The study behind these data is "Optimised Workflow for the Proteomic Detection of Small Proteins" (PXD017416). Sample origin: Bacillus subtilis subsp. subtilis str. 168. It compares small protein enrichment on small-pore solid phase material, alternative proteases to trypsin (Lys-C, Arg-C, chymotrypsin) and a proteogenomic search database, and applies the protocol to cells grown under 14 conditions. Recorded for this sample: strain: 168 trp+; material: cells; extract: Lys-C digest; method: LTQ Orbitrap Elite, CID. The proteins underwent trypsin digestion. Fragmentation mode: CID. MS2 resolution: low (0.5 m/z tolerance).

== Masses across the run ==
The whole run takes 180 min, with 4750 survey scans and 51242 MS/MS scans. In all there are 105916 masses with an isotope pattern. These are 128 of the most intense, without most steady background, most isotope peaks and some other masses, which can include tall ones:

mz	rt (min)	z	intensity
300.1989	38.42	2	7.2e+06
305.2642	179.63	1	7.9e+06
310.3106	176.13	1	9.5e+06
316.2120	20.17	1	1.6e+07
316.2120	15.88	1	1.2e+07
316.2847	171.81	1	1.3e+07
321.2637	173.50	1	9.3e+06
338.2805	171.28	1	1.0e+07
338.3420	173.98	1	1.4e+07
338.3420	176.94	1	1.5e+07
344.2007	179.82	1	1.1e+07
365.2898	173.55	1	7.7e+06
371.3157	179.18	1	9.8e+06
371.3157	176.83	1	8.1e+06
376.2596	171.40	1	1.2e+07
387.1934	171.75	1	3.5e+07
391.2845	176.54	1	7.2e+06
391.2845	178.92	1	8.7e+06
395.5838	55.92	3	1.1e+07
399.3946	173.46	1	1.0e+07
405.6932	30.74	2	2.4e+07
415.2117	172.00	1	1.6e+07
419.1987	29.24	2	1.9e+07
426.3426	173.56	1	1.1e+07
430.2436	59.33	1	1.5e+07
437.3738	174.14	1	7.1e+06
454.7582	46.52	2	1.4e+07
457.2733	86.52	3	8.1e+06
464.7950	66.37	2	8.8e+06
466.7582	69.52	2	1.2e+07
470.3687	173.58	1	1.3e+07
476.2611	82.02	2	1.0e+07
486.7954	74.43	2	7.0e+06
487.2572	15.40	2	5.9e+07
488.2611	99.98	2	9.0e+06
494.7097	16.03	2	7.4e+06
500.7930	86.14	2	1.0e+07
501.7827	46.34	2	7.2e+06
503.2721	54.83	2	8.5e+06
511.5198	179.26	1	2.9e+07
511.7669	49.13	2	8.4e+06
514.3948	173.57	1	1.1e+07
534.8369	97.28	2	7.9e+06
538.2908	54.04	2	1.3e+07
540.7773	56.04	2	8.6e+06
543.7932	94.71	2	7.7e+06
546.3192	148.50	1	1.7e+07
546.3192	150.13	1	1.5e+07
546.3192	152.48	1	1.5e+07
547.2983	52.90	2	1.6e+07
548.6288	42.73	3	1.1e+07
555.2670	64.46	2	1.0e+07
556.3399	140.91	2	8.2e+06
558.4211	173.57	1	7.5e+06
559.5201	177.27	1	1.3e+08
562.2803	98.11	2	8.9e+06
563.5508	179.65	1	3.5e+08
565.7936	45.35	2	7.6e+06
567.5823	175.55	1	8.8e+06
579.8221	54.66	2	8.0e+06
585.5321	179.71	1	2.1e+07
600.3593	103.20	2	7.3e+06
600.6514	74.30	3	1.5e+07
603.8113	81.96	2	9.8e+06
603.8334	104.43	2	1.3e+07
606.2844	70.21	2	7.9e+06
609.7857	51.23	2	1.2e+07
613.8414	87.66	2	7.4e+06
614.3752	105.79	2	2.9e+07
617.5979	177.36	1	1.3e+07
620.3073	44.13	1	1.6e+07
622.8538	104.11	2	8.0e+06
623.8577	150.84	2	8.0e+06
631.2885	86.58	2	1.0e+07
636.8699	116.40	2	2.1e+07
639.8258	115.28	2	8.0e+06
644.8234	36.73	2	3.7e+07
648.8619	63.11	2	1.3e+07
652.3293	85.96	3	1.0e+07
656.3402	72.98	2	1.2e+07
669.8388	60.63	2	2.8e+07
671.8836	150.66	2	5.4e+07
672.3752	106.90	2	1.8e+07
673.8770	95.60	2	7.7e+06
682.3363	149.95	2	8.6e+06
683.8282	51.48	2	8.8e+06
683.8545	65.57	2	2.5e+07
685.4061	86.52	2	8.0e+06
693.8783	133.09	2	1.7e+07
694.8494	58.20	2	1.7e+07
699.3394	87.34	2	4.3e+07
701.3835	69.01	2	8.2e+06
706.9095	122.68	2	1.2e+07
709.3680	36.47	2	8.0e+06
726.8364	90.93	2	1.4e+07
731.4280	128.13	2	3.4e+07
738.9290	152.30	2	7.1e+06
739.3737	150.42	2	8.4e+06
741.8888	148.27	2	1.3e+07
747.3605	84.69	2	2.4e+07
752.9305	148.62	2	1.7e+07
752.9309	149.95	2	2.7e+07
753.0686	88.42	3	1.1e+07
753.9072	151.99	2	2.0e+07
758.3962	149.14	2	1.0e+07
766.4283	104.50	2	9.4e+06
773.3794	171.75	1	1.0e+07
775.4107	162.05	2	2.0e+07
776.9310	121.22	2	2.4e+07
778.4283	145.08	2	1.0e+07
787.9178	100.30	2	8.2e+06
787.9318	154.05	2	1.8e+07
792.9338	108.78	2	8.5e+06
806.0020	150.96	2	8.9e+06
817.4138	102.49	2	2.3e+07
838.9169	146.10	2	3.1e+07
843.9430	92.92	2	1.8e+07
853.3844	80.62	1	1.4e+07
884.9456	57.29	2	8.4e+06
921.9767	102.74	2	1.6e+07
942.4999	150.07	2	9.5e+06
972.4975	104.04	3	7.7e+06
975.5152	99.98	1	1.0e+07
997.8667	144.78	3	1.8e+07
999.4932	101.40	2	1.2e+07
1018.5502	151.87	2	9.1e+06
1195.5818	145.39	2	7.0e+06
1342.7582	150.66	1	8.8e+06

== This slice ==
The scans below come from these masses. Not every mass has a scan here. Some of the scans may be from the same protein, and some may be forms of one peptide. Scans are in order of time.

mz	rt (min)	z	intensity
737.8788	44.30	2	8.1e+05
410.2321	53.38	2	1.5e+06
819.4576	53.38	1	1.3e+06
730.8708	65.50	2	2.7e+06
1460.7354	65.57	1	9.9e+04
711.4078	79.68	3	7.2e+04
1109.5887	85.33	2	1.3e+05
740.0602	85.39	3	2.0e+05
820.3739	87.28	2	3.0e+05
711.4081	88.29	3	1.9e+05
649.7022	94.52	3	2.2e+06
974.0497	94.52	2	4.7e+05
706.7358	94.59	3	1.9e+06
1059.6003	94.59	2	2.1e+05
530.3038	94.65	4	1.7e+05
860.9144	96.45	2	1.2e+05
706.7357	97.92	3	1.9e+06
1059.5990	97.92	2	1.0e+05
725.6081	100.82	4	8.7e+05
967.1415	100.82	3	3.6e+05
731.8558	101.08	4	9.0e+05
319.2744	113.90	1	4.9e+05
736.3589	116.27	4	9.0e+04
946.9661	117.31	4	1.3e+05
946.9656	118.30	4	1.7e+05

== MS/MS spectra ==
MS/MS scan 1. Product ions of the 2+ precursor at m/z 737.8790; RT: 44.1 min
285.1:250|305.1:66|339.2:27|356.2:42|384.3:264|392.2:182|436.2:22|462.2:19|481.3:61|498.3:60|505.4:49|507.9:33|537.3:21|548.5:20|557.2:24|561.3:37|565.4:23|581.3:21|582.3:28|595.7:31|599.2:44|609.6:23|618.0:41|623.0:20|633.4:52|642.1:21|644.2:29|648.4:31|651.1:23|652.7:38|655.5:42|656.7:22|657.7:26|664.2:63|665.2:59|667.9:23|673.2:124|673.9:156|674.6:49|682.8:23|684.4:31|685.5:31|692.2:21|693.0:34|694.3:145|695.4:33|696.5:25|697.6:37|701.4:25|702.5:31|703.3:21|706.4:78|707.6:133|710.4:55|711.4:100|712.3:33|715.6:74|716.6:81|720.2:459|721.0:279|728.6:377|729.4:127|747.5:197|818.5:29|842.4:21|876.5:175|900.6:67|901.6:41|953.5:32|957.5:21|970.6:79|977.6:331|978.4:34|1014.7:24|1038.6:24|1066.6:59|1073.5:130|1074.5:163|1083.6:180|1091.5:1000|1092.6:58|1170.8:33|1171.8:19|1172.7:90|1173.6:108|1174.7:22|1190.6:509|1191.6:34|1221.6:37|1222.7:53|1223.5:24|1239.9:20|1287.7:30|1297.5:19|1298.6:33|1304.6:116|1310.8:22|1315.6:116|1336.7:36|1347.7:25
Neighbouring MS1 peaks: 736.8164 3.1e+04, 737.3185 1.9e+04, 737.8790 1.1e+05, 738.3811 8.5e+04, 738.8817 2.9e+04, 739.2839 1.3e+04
Sequence: [Carbamidomethyl]-INVNTENQISSAK (prob. 85%) or anything else (prob. 15%)
Protein: Probable fructose-bisphosphate aldolase (fbaA, P13243)
Interpreted peaks: 305.1 [y3] | 392.2 [y4] | 505.4 [y5] | 633.4 [y6] | 747.5 [y7] | 876.5 [y8] | 977.6 [y9] | 1091.5 [y10] | 1190.6 [y11] | 1304.6 [y12] | 285.1 [b2] | 384.3 [b3] | 498.3 [b4] | 842.4 [b7] | 970.6 [b8] | 1083.6 [b9] | 1073.5 [y10-H2O] | 1074.5 [y10-NH3] | 1172.7 [y11-H2O] | 1173.6 [y11-NH3] | 1287.7 [y12-NH3] | 481.3 [b4-NH3] | 581.3 [b5-H2O] | 582.3 [b5-NH3] | 710.4 [b6-H2O] | 711.4 [b6-NH3] | 953.5 [b8-NH3] | 1066.6 [b9-NH3] | 356.2 [a3] | 728.6 [prec-H2O^2] | 712.3 [b6-NH3 M+1] | 1092.6 [y10 M+1] | 1174.7 [y11-NH3 M+1] | 1191.6 [y11 M+1]

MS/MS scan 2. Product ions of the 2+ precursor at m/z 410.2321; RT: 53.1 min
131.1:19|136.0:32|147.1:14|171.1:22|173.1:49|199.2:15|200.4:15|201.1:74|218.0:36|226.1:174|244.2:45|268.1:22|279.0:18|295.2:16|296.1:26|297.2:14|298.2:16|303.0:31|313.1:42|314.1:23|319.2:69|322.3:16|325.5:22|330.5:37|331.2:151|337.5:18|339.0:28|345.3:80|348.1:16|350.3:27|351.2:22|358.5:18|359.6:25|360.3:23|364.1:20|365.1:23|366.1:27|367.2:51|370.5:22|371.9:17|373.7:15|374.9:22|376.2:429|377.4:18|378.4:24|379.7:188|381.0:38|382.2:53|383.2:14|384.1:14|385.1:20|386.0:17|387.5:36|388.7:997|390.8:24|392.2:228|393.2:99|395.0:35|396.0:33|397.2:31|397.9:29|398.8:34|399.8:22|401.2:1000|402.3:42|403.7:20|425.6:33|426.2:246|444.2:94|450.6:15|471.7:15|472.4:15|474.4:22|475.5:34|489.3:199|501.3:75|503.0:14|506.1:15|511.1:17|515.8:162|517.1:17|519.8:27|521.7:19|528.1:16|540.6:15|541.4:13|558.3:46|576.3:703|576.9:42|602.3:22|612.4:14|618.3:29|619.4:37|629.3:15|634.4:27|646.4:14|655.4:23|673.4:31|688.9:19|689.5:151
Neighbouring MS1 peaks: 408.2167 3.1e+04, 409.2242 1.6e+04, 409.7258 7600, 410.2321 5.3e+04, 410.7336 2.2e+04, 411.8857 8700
Sequence: [Carbamyl]-SISLGTAK (prob. 90%)
Protein: Probable fructose-bisphosphate aldolase (fbaA, P13243)
Interpreted peaks: 319.2 [y3] | 376.2 [y4] | 489.3 [y5] | 576.3 [y6] | 689.5 [y7] | 244.2 [b2] | 331.2 [b3] | 444.2 [b4] | 501.3 [b5] | 602.3 [b6] | 673.4 [b7] | 201.1 [y2-NH3] | 558.3 [y6-H2O] | 226.1 [b2-H2O] | 313.1 [b3-H2O] | 426.2 [b4-H2O] | 401.2 [prec-H2O^2]

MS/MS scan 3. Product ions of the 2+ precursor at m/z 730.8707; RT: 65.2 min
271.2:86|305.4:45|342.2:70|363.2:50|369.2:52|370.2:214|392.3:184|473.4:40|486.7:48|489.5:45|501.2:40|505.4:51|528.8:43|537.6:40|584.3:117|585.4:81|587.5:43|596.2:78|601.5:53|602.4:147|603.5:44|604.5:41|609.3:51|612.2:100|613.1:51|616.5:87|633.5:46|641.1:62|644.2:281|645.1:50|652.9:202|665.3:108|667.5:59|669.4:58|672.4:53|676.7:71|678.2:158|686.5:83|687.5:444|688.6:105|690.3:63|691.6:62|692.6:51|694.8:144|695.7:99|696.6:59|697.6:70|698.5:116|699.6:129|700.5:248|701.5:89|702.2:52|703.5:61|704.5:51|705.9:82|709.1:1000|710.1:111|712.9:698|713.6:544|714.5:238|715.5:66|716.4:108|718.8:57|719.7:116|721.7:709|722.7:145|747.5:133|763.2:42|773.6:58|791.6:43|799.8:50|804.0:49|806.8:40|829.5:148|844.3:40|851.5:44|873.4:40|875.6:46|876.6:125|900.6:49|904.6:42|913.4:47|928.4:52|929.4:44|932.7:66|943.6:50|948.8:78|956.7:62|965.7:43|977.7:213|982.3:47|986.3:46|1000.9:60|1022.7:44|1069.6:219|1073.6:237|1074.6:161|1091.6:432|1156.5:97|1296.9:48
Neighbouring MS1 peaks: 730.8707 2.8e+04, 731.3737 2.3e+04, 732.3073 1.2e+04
Compared with scan 1, the neutral mass is about 14.02 Da lighter. Recurring here: that scan's y3, y4, y5, y6, y7, y8, y9 and y10. Moved by the same mass: that scan's b2 to 271.2, b3 to 370.2, b9 to 1069.6.
Sequence: [Carbamyl]-INVNTENQISSAK (prob. 85%) or anything else (prob. 15%)
Protein: Probable fructose-bisphosphate aldolase (fbaA, P13243)
Interpreted peaks: 305.4 [y3] | 392.3 [y4] | 505.4 [y5] | 633.5 [y6] | 747.5 [y7] | 876.6 [y8] | 977.7 [y9] | 1091.6 [y10] | 652.9 [y12^2] | 271.2 [b2] | 370.2 [b3] | 1069.6 [b9] | 1156.5 [b10] | 616.5 [y6-NH3] | 1073.6 [y10-H2O] | 342.2 [a3] | 721.7 [prec-H2O^2]

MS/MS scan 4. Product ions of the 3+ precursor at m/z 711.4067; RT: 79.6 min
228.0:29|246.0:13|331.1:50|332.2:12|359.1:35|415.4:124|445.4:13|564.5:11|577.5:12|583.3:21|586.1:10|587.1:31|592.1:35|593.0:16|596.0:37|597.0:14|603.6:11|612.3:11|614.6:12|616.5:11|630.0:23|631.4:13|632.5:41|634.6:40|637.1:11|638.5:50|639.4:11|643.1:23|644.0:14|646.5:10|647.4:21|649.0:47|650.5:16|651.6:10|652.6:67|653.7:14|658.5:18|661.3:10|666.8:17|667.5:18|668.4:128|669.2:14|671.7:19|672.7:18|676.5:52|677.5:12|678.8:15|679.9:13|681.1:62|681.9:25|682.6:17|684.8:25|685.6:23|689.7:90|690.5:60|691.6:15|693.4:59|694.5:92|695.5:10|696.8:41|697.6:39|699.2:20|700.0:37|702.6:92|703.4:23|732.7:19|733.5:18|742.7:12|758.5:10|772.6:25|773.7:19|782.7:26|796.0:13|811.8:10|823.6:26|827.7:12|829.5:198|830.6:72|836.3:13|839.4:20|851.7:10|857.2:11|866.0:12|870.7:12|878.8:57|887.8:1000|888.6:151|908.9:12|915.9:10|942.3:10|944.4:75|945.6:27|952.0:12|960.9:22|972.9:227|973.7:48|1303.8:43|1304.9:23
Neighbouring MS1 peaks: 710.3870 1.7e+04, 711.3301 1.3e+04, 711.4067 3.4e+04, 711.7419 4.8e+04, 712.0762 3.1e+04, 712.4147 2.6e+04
Sequence: STGLPLVLHGGTGIPTADIK[Carbamidomethyl]K (prob. 60%) or STGLPLVLHGGTGIPTAD[Carbamidomethyl]IKK (prob. 10%) or anything else (prob. 30%)
These differ only in where the modification sits.
Protein: Probable fructose-bisphosphate aldolase (fbaA, P13243), if the peptide is right
Interpreted peaks for the leading candidate: 829.5 [y7] | 415.4 [y7^2] | 782.7 [y15^2] | 887.8 [y17^2] | 944.4 [y18^2] | 972.9 [y19^2] | 359.1 [b4] | 668.4 [b7] | 596.0 [b13^2] | 1303.8 [b14] | 652.6 [b14^2] | 228.0 [b3-H2O] | 669.2 [b7 M+1] | 830.6 [y7 M+1] | 1304.9 [b14 M+1]

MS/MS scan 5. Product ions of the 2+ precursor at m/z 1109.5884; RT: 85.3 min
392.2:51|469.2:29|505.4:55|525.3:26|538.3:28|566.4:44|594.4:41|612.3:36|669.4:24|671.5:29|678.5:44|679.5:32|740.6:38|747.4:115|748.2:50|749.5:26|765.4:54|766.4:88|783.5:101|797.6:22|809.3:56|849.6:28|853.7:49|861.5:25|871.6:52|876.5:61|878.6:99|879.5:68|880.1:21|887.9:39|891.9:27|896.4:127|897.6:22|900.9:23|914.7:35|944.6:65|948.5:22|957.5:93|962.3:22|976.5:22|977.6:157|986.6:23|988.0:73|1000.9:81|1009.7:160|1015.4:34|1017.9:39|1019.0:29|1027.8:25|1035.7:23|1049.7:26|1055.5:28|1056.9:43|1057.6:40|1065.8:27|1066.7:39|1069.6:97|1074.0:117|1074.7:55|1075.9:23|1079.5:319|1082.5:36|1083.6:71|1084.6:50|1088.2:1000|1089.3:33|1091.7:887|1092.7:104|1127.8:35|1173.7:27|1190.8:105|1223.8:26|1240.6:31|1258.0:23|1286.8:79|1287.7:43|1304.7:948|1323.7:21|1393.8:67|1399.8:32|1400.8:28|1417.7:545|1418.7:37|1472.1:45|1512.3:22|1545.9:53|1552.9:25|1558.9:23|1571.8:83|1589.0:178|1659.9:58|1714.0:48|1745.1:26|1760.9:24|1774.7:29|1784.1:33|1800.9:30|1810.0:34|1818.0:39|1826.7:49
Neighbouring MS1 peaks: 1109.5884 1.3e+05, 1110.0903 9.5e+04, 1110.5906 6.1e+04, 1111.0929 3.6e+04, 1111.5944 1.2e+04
Against scan 3, the neutral mass is about 757.44 Da heavier. The peaks in common include scan 3's y4, y5, y7, y8, y9 and y10. Moved by the same mass: scan 3's b3 to 1127.8 (b11 here).
Sequence: SISLGTAK[Carbamyl]INVNTENQISSAK (prob. 85%) or anything else (prob. 15%)
Protein: Probable fructose-bisphosphate aldolase (fbaA, P13243)
Interpreted peaks: 392.2 [y4] | 505.4 [y5] | 747.4 [y7] | 876.5 [y8] | 977.6 [y9] | 1091.7 [y10] | 1190.8 [y11] | 1304.7 [y12] | 1417.7 [y13] | 1589.0 [y14] | 1659.9 [y15] | 1760.9 [y16] | 1818.0 [y17] | 1009.7 [y19^2] | 914.7 [b9] | 1127.8 [b11] | 1714.0 [b16] | 1173.7 [y11-NH3] | 1286.8 [y12-H2O] | 1399.8 [y13-H2O] | 1571.8 [y14-NH3] | 1800.9 [y17-NH3] | 612.3 [b7-H2O] | 783.5 [b8-H2O] | 896.4 [b9-H2O] | 1223.8 [b12-H2O] | 1810.0 [b17-NH3] | 748.2 [y7 M+1] | 1092.7 [y10 M+1] | 1418.7 [y13 M+1]

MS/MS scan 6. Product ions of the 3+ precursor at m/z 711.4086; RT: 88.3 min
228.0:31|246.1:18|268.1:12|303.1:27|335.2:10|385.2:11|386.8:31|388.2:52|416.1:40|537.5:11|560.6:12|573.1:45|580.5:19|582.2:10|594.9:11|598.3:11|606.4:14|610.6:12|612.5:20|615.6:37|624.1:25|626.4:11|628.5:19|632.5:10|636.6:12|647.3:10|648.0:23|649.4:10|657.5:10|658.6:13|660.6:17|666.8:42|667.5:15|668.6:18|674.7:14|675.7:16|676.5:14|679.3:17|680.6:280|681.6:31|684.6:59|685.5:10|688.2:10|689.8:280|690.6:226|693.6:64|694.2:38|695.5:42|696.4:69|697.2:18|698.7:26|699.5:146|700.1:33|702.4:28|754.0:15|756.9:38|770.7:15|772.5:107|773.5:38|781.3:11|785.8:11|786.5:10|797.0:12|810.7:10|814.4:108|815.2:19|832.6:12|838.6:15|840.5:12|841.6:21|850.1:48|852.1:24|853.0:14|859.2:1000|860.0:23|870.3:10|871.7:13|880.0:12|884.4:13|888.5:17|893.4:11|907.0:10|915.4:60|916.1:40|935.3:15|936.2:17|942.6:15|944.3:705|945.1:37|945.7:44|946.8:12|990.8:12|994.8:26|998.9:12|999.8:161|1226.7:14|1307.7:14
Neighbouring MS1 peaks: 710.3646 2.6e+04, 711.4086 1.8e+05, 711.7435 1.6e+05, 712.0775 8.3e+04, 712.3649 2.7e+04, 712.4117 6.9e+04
Sequence: [Carbamidomethyl]-STGLPLVLHGGTGIPTADIKK (prob. 80%) or anything else (prob. 20%)
Protein: Probable fructose-bisphosphate aldolase (fbaA, P13243), if the peptide is right
Interpreted peaks: 388.2 [y3] | 772.5 [y7] | 648.0 [y13^2] | 859.2 [y17^2] | 573.1 [y17^3] | 915.4 [y18^2] | 944.3 [y19^2] | 994.8 [y20^2] | 303.1 [b3] | 416.1 [b4] | 680.6 [b14^2] | 850.1 [y17-H2O^2] | 228.0 [b2-H2O] | 773.5 [y7 M+1]

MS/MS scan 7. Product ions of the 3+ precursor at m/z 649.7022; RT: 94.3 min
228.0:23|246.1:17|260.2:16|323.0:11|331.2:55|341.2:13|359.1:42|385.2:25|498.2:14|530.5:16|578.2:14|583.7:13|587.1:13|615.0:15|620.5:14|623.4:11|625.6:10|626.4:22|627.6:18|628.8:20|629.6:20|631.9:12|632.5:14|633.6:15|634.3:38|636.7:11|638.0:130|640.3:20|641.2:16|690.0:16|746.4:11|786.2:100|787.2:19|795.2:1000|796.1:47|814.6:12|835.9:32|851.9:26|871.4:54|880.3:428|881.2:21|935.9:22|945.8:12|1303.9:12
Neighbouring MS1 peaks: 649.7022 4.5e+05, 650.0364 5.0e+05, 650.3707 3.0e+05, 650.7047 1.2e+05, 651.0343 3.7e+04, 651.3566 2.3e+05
Sequence: STGLPLVLHGGTGIPTADIK (prob. 99%)
Protein: Probable fructose-bisphosphate aldolase (fbaA, P13243)
Interpreted peaks: 795.2 [y16^2] | 851.9 [y17^2] | 880.3 [y18^2] | 359.1 [b4] | 626.4 [y6-H2O] | 786.2 [y16-H2O^2] | 228.0 [b3-H2O] | 331.2 [a4]

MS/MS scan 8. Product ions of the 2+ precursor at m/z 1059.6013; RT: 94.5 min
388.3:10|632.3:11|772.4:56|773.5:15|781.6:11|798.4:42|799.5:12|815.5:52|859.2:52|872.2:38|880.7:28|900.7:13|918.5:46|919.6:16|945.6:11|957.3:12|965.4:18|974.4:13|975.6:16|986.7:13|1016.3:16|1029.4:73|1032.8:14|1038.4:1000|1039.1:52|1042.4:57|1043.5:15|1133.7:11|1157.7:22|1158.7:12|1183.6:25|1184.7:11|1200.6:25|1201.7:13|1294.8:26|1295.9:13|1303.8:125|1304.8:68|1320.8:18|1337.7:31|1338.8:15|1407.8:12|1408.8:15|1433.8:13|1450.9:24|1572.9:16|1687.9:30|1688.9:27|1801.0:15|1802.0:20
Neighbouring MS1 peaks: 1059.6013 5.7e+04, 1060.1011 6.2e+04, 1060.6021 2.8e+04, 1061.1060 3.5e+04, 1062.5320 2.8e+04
Sequence: STGLPLVLHGGTGIPTADIK[Carbamyl]K (prob. 85%) or anything else (prob. 15%)
Protein: Probable fructose-bisphosphate aldolase (fbaA, P13243)
Interpreted peaks: 815.5 [y7] | 1200.6 [y12] | 1337.7 [y13] | 1450.9 [y14] | 880.7 [y17^2] | 918.5 [b9] | 975.6 [b10] | 1303.8 [b14] | 1687.9 [b18] | 1801.0 [b19] | 798.4 [y7-NH3] | 1183.6 [y12-NH3] | 799.5 [y7-NH3 M+1] | 919.6 [b9 M+1] | 1184.7 [y12-NH3 M+1] | 1201.7 [y12 M+1] | 1304.8 [b14 M+1] | 1338.8 [y13 M+1] | 1688.9 [b18 M+1] | 1802.0 [b19 M+1]

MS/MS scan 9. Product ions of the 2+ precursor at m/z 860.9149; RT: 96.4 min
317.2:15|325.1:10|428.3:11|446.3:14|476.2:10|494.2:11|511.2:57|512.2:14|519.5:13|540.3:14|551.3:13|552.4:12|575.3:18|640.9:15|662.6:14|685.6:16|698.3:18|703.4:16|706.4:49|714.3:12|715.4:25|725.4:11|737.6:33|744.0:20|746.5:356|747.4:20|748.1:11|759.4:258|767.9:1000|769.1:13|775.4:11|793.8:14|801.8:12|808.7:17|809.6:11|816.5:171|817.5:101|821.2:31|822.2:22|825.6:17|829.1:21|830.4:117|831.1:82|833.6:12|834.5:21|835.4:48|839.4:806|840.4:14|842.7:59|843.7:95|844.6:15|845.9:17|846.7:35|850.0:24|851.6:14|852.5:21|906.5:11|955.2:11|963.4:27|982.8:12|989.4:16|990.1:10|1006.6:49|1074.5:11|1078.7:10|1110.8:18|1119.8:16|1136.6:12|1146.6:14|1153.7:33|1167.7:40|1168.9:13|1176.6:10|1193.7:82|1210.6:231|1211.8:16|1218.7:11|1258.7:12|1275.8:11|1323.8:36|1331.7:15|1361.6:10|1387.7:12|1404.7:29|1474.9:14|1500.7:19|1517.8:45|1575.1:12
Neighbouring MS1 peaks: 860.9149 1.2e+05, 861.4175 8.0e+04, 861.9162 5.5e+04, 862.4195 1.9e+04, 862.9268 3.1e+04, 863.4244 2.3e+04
Sequence: GEPNLGFK[Carbamyl]EMEEIGK (prob. 90%)
Protein: Probable fructose-bisphosphate aldolase (fbaA, P13243)
Interpreted peaks: 706.4 [y6] | 835.4 [y7] | 1006.6 [y8] | 1153.7 [y9] | 1210.6 [y10] | 1323.8 [y11] | 767.9 [y13^2] | 511.2 [b5] | 715.4 [b7] | 1404.7 [b12] | 1193.7 [y10-NH3] | 512.2 [b5 M+1] | 1211.8 [y10 M+1]

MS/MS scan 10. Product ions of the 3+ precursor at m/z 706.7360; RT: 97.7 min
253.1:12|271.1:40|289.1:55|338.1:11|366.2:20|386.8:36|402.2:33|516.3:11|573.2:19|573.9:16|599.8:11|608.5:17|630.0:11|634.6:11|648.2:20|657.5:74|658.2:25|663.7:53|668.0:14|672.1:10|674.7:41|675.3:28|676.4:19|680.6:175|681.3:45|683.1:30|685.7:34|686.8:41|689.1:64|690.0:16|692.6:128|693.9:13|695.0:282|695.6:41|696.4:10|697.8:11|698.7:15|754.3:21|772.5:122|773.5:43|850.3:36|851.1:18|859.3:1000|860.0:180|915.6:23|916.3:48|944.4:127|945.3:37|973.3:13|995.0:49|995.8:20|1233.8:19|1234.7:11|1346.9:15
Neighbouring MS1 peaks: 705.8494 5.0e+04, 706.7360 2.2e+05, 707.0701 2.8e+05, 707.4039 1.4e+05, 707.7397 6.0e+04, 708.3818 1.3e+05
Sequence: [Carbamyl]-STGLPLVLHGGTGIPTADIKK (prob. 85%) or anything else (prob. 15%)
Protein: Probable fructose-bisphosphate aldolase (fbaA, P13243)
Interpreted peaks: 675.3 [y6] | 772.5 [y7] | 859.3 [y17^2] | 915.6 [y18^2] | 944.4 [y19^2] | 995.0 [y20^2] | 663.7 [y20^3] | 289.1 [b3] | 402.2 [b4] | 695.6 [y14-H2O^2] | 271.1 [b3-H2O] | 773.5 [y7 M+1]

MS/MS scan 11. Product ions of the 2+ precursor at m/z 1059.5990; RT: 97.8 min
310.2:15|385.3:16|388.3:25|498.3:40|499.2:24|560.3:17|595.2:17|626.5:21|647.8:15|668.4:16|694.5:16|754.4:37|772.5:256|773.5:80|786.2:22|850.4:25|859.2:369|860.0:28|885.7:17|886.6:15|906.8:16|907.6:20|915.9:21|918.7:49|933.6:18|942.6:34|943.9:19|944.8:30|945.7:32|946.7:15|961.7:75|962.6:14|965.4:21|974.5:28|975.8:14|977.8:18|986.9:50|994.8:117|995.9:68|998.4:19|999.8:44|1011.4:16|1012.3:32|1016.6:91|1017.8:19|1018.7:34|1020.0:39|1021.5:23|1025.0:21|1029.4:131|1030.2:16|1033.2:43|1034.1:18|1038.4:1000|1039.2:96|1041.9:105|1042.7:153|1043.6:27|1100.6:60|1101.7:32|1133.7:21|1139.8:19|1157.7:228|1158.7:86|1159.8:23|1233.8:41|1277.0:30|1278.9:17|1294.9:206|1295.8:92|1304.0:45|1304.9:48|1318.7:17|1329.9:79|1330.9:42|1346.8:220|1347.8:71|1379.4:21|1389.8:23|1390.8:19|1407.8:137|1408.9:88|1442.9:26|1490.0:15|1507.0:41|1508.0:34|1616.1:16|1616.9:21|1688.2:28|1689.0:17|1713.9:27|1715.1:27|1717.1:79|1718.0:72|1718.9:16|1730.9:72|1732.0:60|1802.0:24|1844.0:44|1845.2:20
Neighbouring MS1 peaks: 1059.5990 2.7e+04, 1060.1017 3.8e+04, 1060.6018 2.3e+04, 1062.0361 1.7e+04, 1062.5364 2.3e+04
The same neutral mass as scan 10, at another charge and at about the same time. Recurring here: scan 10's y7, y17^2 and y20^2.
Sequence: [Carbamyl]-STGLPLVLHGGTGIPTADIKK (prob. 75%) or anything else (prob. 25%)
Protein: Probable fructose-bisphosphate aldolase (fbaA, P13243), if the peptide is right
Interpreted peaks: 388.3 [y3] | 772.5 [y7] | 942.6 [y9] | 1100.6 [y11] | 1157.7 [y12] | 1294.9 [y13] | 1407.8 [y14] | 1507.0 [y15] | 1717.1 [y17] | 859.2 [y17^2] | 994.8 [y20^2] | 961.7 [b9] | 1018.7 [b10] | 1233.8 [b13] | 1346.8 [b14] | 1730.9 [b18] | 1844.0 [b19] | 1389.8 [y14-H2O] | 1713.9 [b18-NH3] | 773.5 [y7 M+1] | 962.6 [b9 M+1] | 1101.7 [y11 M+1] | 1158.7 [y12 M+1] | 1295.8 [y13 M+1] | 1347.8 [b14 M+1] | 1408.9 [y14 M+1] | 1508.0 [y15 M+1] | 1715.1 [b18-NH3 M+1] | 1718.0 [y17 M+1] | 1732.0 [b18 M+1] | 1845.2 [b19 M+1]

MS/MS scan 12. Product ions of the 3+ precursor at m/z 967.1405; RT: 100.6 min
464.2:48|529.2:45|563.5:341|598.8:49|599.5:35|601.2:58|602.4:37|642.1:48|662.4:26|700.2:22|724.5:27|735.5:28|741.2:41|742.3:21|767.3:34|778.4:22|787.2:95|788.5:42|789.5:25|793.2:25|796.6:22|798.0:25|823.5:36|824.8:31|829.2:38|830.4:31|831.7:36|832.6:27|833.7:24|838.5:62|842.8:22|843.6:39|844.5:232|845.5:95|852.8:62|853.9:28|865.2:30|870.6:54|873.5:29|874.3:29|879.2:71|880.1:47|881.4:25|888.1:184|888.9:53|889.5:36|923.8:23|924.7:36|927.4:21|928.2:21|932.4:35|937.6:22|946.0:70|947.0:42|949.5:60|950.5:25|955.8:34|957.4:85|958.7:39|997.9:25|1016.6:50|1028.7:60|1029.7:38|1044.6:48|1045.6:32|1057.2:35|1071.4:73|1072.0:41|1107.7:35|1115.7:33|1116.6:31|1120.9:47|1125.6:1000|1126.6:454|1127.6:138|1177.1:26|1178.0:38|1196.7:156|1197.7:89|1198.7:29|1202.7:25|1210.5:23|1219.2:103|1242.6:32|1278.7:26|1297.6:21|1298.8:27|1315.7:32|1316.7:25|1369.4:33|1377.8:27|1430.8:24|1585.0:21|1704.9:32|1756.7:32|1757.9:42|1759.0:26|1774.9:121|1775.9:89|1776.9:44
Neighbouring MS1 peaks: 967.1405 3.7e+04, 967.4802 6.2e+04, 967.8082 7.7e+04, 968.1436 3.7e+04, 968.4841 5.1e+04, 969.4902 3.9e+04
Sequence: EC[Carbamidomethyl]QELVERTGIDC[Carbamidomethyl]LAPALGSVHGPYK (prob. 99%)
Protein: Probable fructose-bisphosphate aldolase (fbaA, P13243)
Interpreted peaks: 464.2 [y4] | 601.2 [y5] | 844.5 [y8] | 957.4 [y9] | 1125.6 [y11] | 563.5 [y11^2] | 1196.7 [y12] | 735.5 [y14^2] | 1177.1 [y22^2] | 1044.6 [b8] | 1202.7 [b10] | 1315.7 [b11] | 1774.9 [b15] | 888.1 [b15^2] | 787.2 [y7 or b13-H2O^2] | 845.5 [y8 M+1] | 1045.6 [b8 M+1] | 1126.6 [y11 M+1] | 1197.7 [y12 M+1] | 1316.7 [b11 M+1] | 1775.9 [b15 M+1]

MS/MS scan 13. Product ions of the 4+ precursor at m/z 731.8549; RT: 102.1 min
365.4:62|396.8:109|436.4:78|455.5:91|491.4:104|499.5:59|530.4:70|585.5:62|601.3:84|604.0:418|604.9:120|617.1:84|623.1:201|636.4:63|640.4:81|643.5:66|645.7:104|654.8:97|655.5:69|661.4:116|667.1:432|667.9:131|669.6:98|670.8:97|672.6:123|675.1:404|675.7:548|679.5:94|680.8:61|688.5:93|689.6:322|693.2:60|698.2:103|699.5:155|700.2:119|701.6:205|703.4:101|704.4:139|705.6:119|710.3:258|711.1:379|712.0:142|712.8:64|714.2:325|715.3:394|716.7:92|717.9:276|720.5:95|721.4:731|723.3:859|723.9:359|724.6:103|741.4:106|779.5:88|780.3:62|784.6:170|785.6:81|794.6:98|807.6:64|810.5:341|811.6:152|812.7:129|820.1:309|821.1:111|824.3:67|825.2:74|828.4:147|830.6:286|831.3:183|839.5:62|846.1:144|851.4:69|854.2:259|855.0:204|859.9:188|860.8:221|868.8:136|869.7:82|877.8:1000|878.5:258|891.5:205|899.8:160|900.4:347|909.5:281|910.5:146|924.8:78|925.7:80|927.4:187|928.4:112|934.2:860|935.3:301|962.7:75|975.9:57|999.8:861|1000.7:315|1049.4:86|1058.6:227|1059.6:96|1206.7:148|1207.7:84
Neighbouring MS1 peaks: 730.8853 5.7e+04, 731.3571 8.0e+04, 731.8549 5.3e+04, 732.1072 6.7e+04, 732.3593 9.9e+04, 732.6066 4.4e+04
Sequence: [Carbamyl]-AIHAGFTSVMIDASHHPFEENVATTAK (prob. 65%) or anything else (prob. 35%)
Protein: Probable fructose-bisphosphate aldolase (fbaA, P13243), if the peptide is right
Interpreted peaks: 491.4 [y5] | 704.4 [y7] | 962.7 [y9] | 1206.7 [y11] | 604.0 [y11^2] | 672.6 [y12^2] | 784.6 [y14^2] | 820.1 [y15^2] | 877.8 [y16^2] | 585.5 [y16^3] | 934.2 [y17^2] | 999.8 [y18^2] | 667.1 [y18^3] | 365.4 [b3] | 436.4 [b4] | 640.4 [b6] | 828.4 [b8] | 927.4 [b9] | 1058.6 [b10] | 679.5 [b13^2] | 859.9 [b16^2] | 909.5 [b9-H2O] | 723.3 [b14^2 or b7-H2O] | 910.5 [b9-H2O M+1] | 928.4 [b9 M+1] | 1059.6 [b10 M+1] | 1207.7 [y11 M+1]

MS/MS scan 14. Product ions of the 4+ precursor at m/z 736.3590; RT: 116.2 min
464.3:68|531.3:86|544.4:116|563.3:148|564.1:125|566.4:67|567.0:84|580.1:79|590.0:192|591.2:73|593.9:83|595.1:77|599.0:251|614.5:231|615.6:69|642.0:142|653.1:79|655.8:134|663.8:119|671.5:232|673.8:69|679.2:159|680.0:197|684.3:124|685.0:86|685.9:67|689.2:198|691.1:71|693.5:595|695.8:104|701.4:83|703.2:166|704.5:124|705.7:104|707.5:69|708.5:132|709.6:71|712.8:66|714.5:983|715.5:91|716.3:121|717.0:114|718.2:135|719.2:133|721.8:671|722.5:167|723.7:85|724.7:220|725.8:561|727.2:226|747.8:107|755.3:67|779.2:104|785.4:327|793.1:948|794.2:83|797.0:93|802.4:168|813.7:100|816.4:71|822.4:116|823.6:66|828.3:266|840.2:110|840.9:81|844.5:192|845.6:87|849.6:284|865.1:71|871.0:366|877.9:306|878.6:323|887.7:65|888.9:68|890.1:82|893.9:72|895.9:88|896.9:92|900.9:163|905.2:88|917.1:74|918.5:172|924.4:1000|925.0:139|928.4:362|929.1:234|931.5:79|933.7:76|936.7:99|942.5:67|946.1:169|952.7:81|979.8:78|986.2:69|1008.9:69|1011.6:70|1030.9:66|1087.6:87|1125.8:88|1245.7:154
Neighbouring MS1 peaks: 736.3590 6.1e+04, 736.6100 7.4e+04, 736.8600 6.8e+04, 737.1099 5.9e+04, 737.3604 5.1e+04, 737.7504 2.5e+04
Relative to scan 12, the neutral mass is about 43.01 Da heavier. The peaks in common include that scan's y4, y8 and y11. Shifted by that mass: scan 12's b10 to 1245.7.
Sequence: [Carbamyl]-EC[Carbamidomethyl]QELVERTGIDC[Carbamidomethyl]LAPALGSVHGPYK (prob. 75%) or anything else (prob. 25%)
Protein: Probable fructose-bisphosphate aldolase (fbaA, P13243), if the peptide is right
Interpreted peaks: 464.3 [y4] | 844.5 [y8] | 1125.8 [y11] | 793.1 [y15^2] | 849.6 [y16^2] | 877.9 [y17^2] | 928.4 [y18^2] | 714.5 [y20^3] | 785.4 [y22^3] | 871.0 [y24^3] | 924.4 [y25^3] | 703.2 [b5] | 802.4 [b6] | 931.5 [b7] | 544.4 [b8^2] | 1245.7 [b10] | 680.0 [b11^2] | 1011.6 [y10-NH3] | 845.6 [y8 M+1]

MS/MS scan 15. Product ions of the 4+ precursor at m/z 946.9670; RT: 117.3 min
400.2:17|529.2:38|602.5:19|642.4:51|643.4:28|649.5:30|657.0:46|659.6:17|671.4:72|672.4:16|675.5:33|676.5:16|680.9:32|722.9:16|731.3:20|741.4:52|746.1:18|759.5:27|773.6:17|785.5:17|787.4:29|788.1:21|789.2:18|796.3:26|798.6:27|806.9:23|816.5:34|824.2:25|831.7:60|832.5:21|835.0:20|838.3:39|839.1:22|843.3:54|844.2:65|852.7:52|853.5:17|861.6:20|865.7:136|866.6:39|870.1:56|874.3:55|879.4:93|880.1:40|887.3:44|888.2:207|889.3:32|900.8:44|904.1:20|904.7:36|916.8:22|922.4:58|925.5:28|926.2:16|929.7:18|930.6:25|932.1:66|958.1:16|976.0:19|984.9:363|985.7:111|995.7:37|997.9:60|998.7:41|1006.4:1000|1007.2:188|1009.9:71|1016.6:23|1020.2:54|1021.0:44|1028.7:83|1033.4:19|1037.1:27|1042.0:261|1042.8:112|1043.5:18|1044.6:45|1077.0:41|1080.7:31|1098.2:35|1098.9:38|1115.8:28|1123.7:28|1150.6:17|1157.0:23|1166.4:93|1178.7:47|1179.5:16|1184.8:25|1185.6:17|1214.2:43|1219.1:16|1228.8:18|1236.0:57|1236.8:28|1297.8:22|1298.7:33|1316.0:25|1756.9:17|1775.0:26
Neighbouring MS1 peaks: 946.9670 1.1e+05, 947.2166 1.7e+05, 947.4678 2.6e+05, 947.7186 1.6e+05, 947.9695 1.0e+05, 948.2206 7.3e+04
Sequence: EC[Carbamidomethyl]QELVERTGIDC[Carbamidomethyl]LAPALGSVHGPYK[Carbamyl]GEPNLGFK (prob. 75%) or anything else (prob. 25%)
Protein: Probable fructose-bisphosphate aldolase (fbaA, P13243), if the peptide is right
Interpreted peaks: 865.7 [y16^2] | 1006.4 [y19^2] | 1042.0 [y20^2] | 1098.2 [y21^2] | 1166.4 [y32^3] | 759.5 [b6] | 1044.6 [b8] | 1028.7 [b18^2] | 529.2 [b4-H2O] | 741.4 [b6-H2O] | 879.4 [b15-H2O^2 or b15-NH3^2] | 888.2 [b15^2 or b7]

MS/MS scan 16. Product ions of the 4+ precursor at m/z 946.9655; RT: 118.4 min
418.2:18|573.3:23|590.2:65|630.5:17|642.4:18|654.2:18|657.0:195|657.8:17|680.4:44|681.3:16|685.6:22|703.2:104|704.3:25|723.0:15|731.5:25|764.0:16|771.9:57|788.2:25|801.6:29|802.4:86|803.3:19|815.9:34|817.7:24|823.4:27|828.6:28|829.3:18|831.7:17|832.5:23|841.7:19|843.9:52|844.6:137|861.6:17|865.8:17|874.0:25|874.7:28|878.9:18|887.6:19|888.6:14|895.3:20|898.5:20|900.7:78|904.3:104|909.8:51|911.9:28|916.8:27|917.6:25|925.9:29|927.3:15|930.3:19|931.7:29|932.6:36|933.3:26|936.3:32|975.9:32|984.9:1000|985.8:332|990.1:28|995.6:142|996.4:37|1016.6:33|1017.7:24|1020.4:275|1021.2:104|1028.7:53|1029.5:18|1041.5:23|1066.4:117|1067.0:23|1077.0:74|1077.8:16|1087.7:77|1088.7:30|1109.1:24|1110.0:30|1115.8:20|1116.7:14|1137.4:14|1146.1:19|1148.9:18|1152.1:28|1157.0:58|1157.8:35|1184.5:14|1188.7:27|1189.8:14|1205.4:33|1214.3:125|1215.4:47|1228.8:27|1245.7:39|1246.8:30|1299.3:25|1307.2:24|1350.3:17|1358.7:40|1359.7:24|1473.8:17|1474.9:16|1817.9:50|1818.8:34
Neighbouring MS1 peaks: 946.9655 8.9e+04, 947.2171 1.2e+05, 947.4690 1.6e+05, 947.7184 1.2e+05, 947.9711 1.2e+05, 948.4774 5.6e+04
Sequence: [Carbamyl]-EC[Carbamidomethyl]QELVERTGIDC[Carbamidomethyl]LAPALGSVHGPYKGEPNLGFK (prob. 85%) or anything else (prob. 15%)
Protein: Probable fructose-bisphosphate aldolase (fbaA, P13243)
Interpreted peaks: 984.9 [y19^2] | 657.0 [y19^3] | 1020.4 [y20^2] | 1214.3 [y23^2] | 1299.3 [y25^2] | 995.6 [y28^3] | 1066.4 [y30^3] | 590.2 [b4] | 703.2 [b5] | 802.4 [b6] | 1087.7 [b8] | 1188.7 [b9] | 1245.7 [b10] | 1358.7 [b11] | 1473.8 [b12] | 874.0 [b14^2] | 1817.9 [b15] | 573.3 [b4-NH3] | 704.3 [b5 M+1] | 803.3 [b6 M+1] | 1088.7 [b8 M+1] | 1189.8 [b9 M+1] | 1246.8 [b10 M+1] | 1359.7 [b11 M+1] | 1474.9 [b12 M+1] | 1818.8 [b15 M+1]

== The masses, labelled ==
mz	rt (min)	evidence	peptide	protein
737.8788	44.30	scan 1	[Carbamidomethyl]-INVNTENQISSAK	fbaA
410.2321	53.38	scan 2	[Carbamyl]-SISLGTAK	fbaA
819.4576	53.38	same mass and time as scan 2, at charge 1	[Carbamyl]-SISLGTAK	fbaA
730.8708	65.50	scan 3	[Carbamyl]-INVNTENQISSAK	fbaA
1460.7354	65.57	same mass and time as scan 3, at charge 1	[Carbamyl]-INVNTENQISSAK	fbaA
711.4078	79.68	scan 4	STGLPLVLHGGTGIPTADIK[Carbamidomethyl]K (uncertain)	fbaA, if the peptide is right
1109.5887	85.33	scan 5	SISLGTAK[Carbamyl]INVNTENQISSAK	fbaA
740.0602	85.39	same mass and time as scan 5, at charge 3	SISLGTAK[Carbamyl]INVNTENQISSAK	fbaA
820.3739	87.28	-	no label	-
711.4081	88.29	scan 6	[Carbamidomethyl]-STGLPLVLHGGTGIPTADIKK (uncertain)	fbaA, if the peptide is right
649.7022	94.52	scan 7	STGLPLVLHGGTGIPTADIK	fbaA
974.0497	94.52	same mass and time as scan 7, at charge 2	STGLPLVLHGGTGIPTADIK	fbaA
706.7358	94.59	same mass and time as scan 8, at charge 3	STGLPLVLHGGTGIPTADIK[Carbamyl]K	fbaA
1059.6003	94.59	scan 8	STGLPLVLHGGTGIPTADIK[Carbamyl]K	fbaA
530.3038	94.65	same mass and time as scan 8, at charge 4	STGLPLVLHGGTGIPTADIK[Carbamyl]K	fbaA
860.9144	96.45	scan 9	GEPNLGFK[Carbamyl]EMEEIGK	fbaA
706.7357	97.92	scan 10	[Carbamyl]-STGLPLVLHGGTGIPTADIKK	fbaA
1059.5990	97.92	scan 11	[Carbamyl]-STGLPLVLHGGTGIPTADIKK (uncertain)	fbaA, if the peptide is right
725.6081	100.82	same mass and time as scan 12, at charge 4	EC[Carbamidomethyl]QELVERTGIDC[Carbamidomethyl]LAPALGSVHGPYK	fbaA
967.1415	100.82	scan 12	EC[Carbamidomethyl]QELVERTGIDC[Carbamidomethyl]LAPALGSVHGPYK	fbaA
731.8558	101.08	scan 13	[Carbamyl]-AIHAGFTSVMIDASHHPFEENVATTAK (uncertain)	fbaA, if the peptide is right
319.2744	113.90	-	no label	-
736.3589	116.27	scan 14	[Carbamyl]-EC[Carbamidomethyl]QELVERTGIDC[Carbamidomethyl]LAPALGSVHGPYK (uncertain)	fbaA, if the peptide is right
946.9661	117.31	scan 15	EC[Carbamidomethyl]QELVERTGIDC[Carbamidomethyl]LAPALGSVHGPYK[Carbamyl]GEPNLGFK (uncertain)	fbaA, if the peptide is right
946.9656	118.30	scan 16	[Carbamyl]-EC[Carbamidomethyl]QELVERTGIDC[Carbamidomethyl]LAPALGSVHGPYKGEPNLGFK	fbaA

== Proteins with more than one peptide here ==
- Scans 1, 2, 3, 5, 7, 8, 9, 10, 12 and 16: 8 peptides of Probable fructose-bisphosphate aldolase (fbaA, P13243). These scans cover residues 160-242 of its 285 residues. Scans 4, 6, 11, 13, 14 and 15 may belong here too.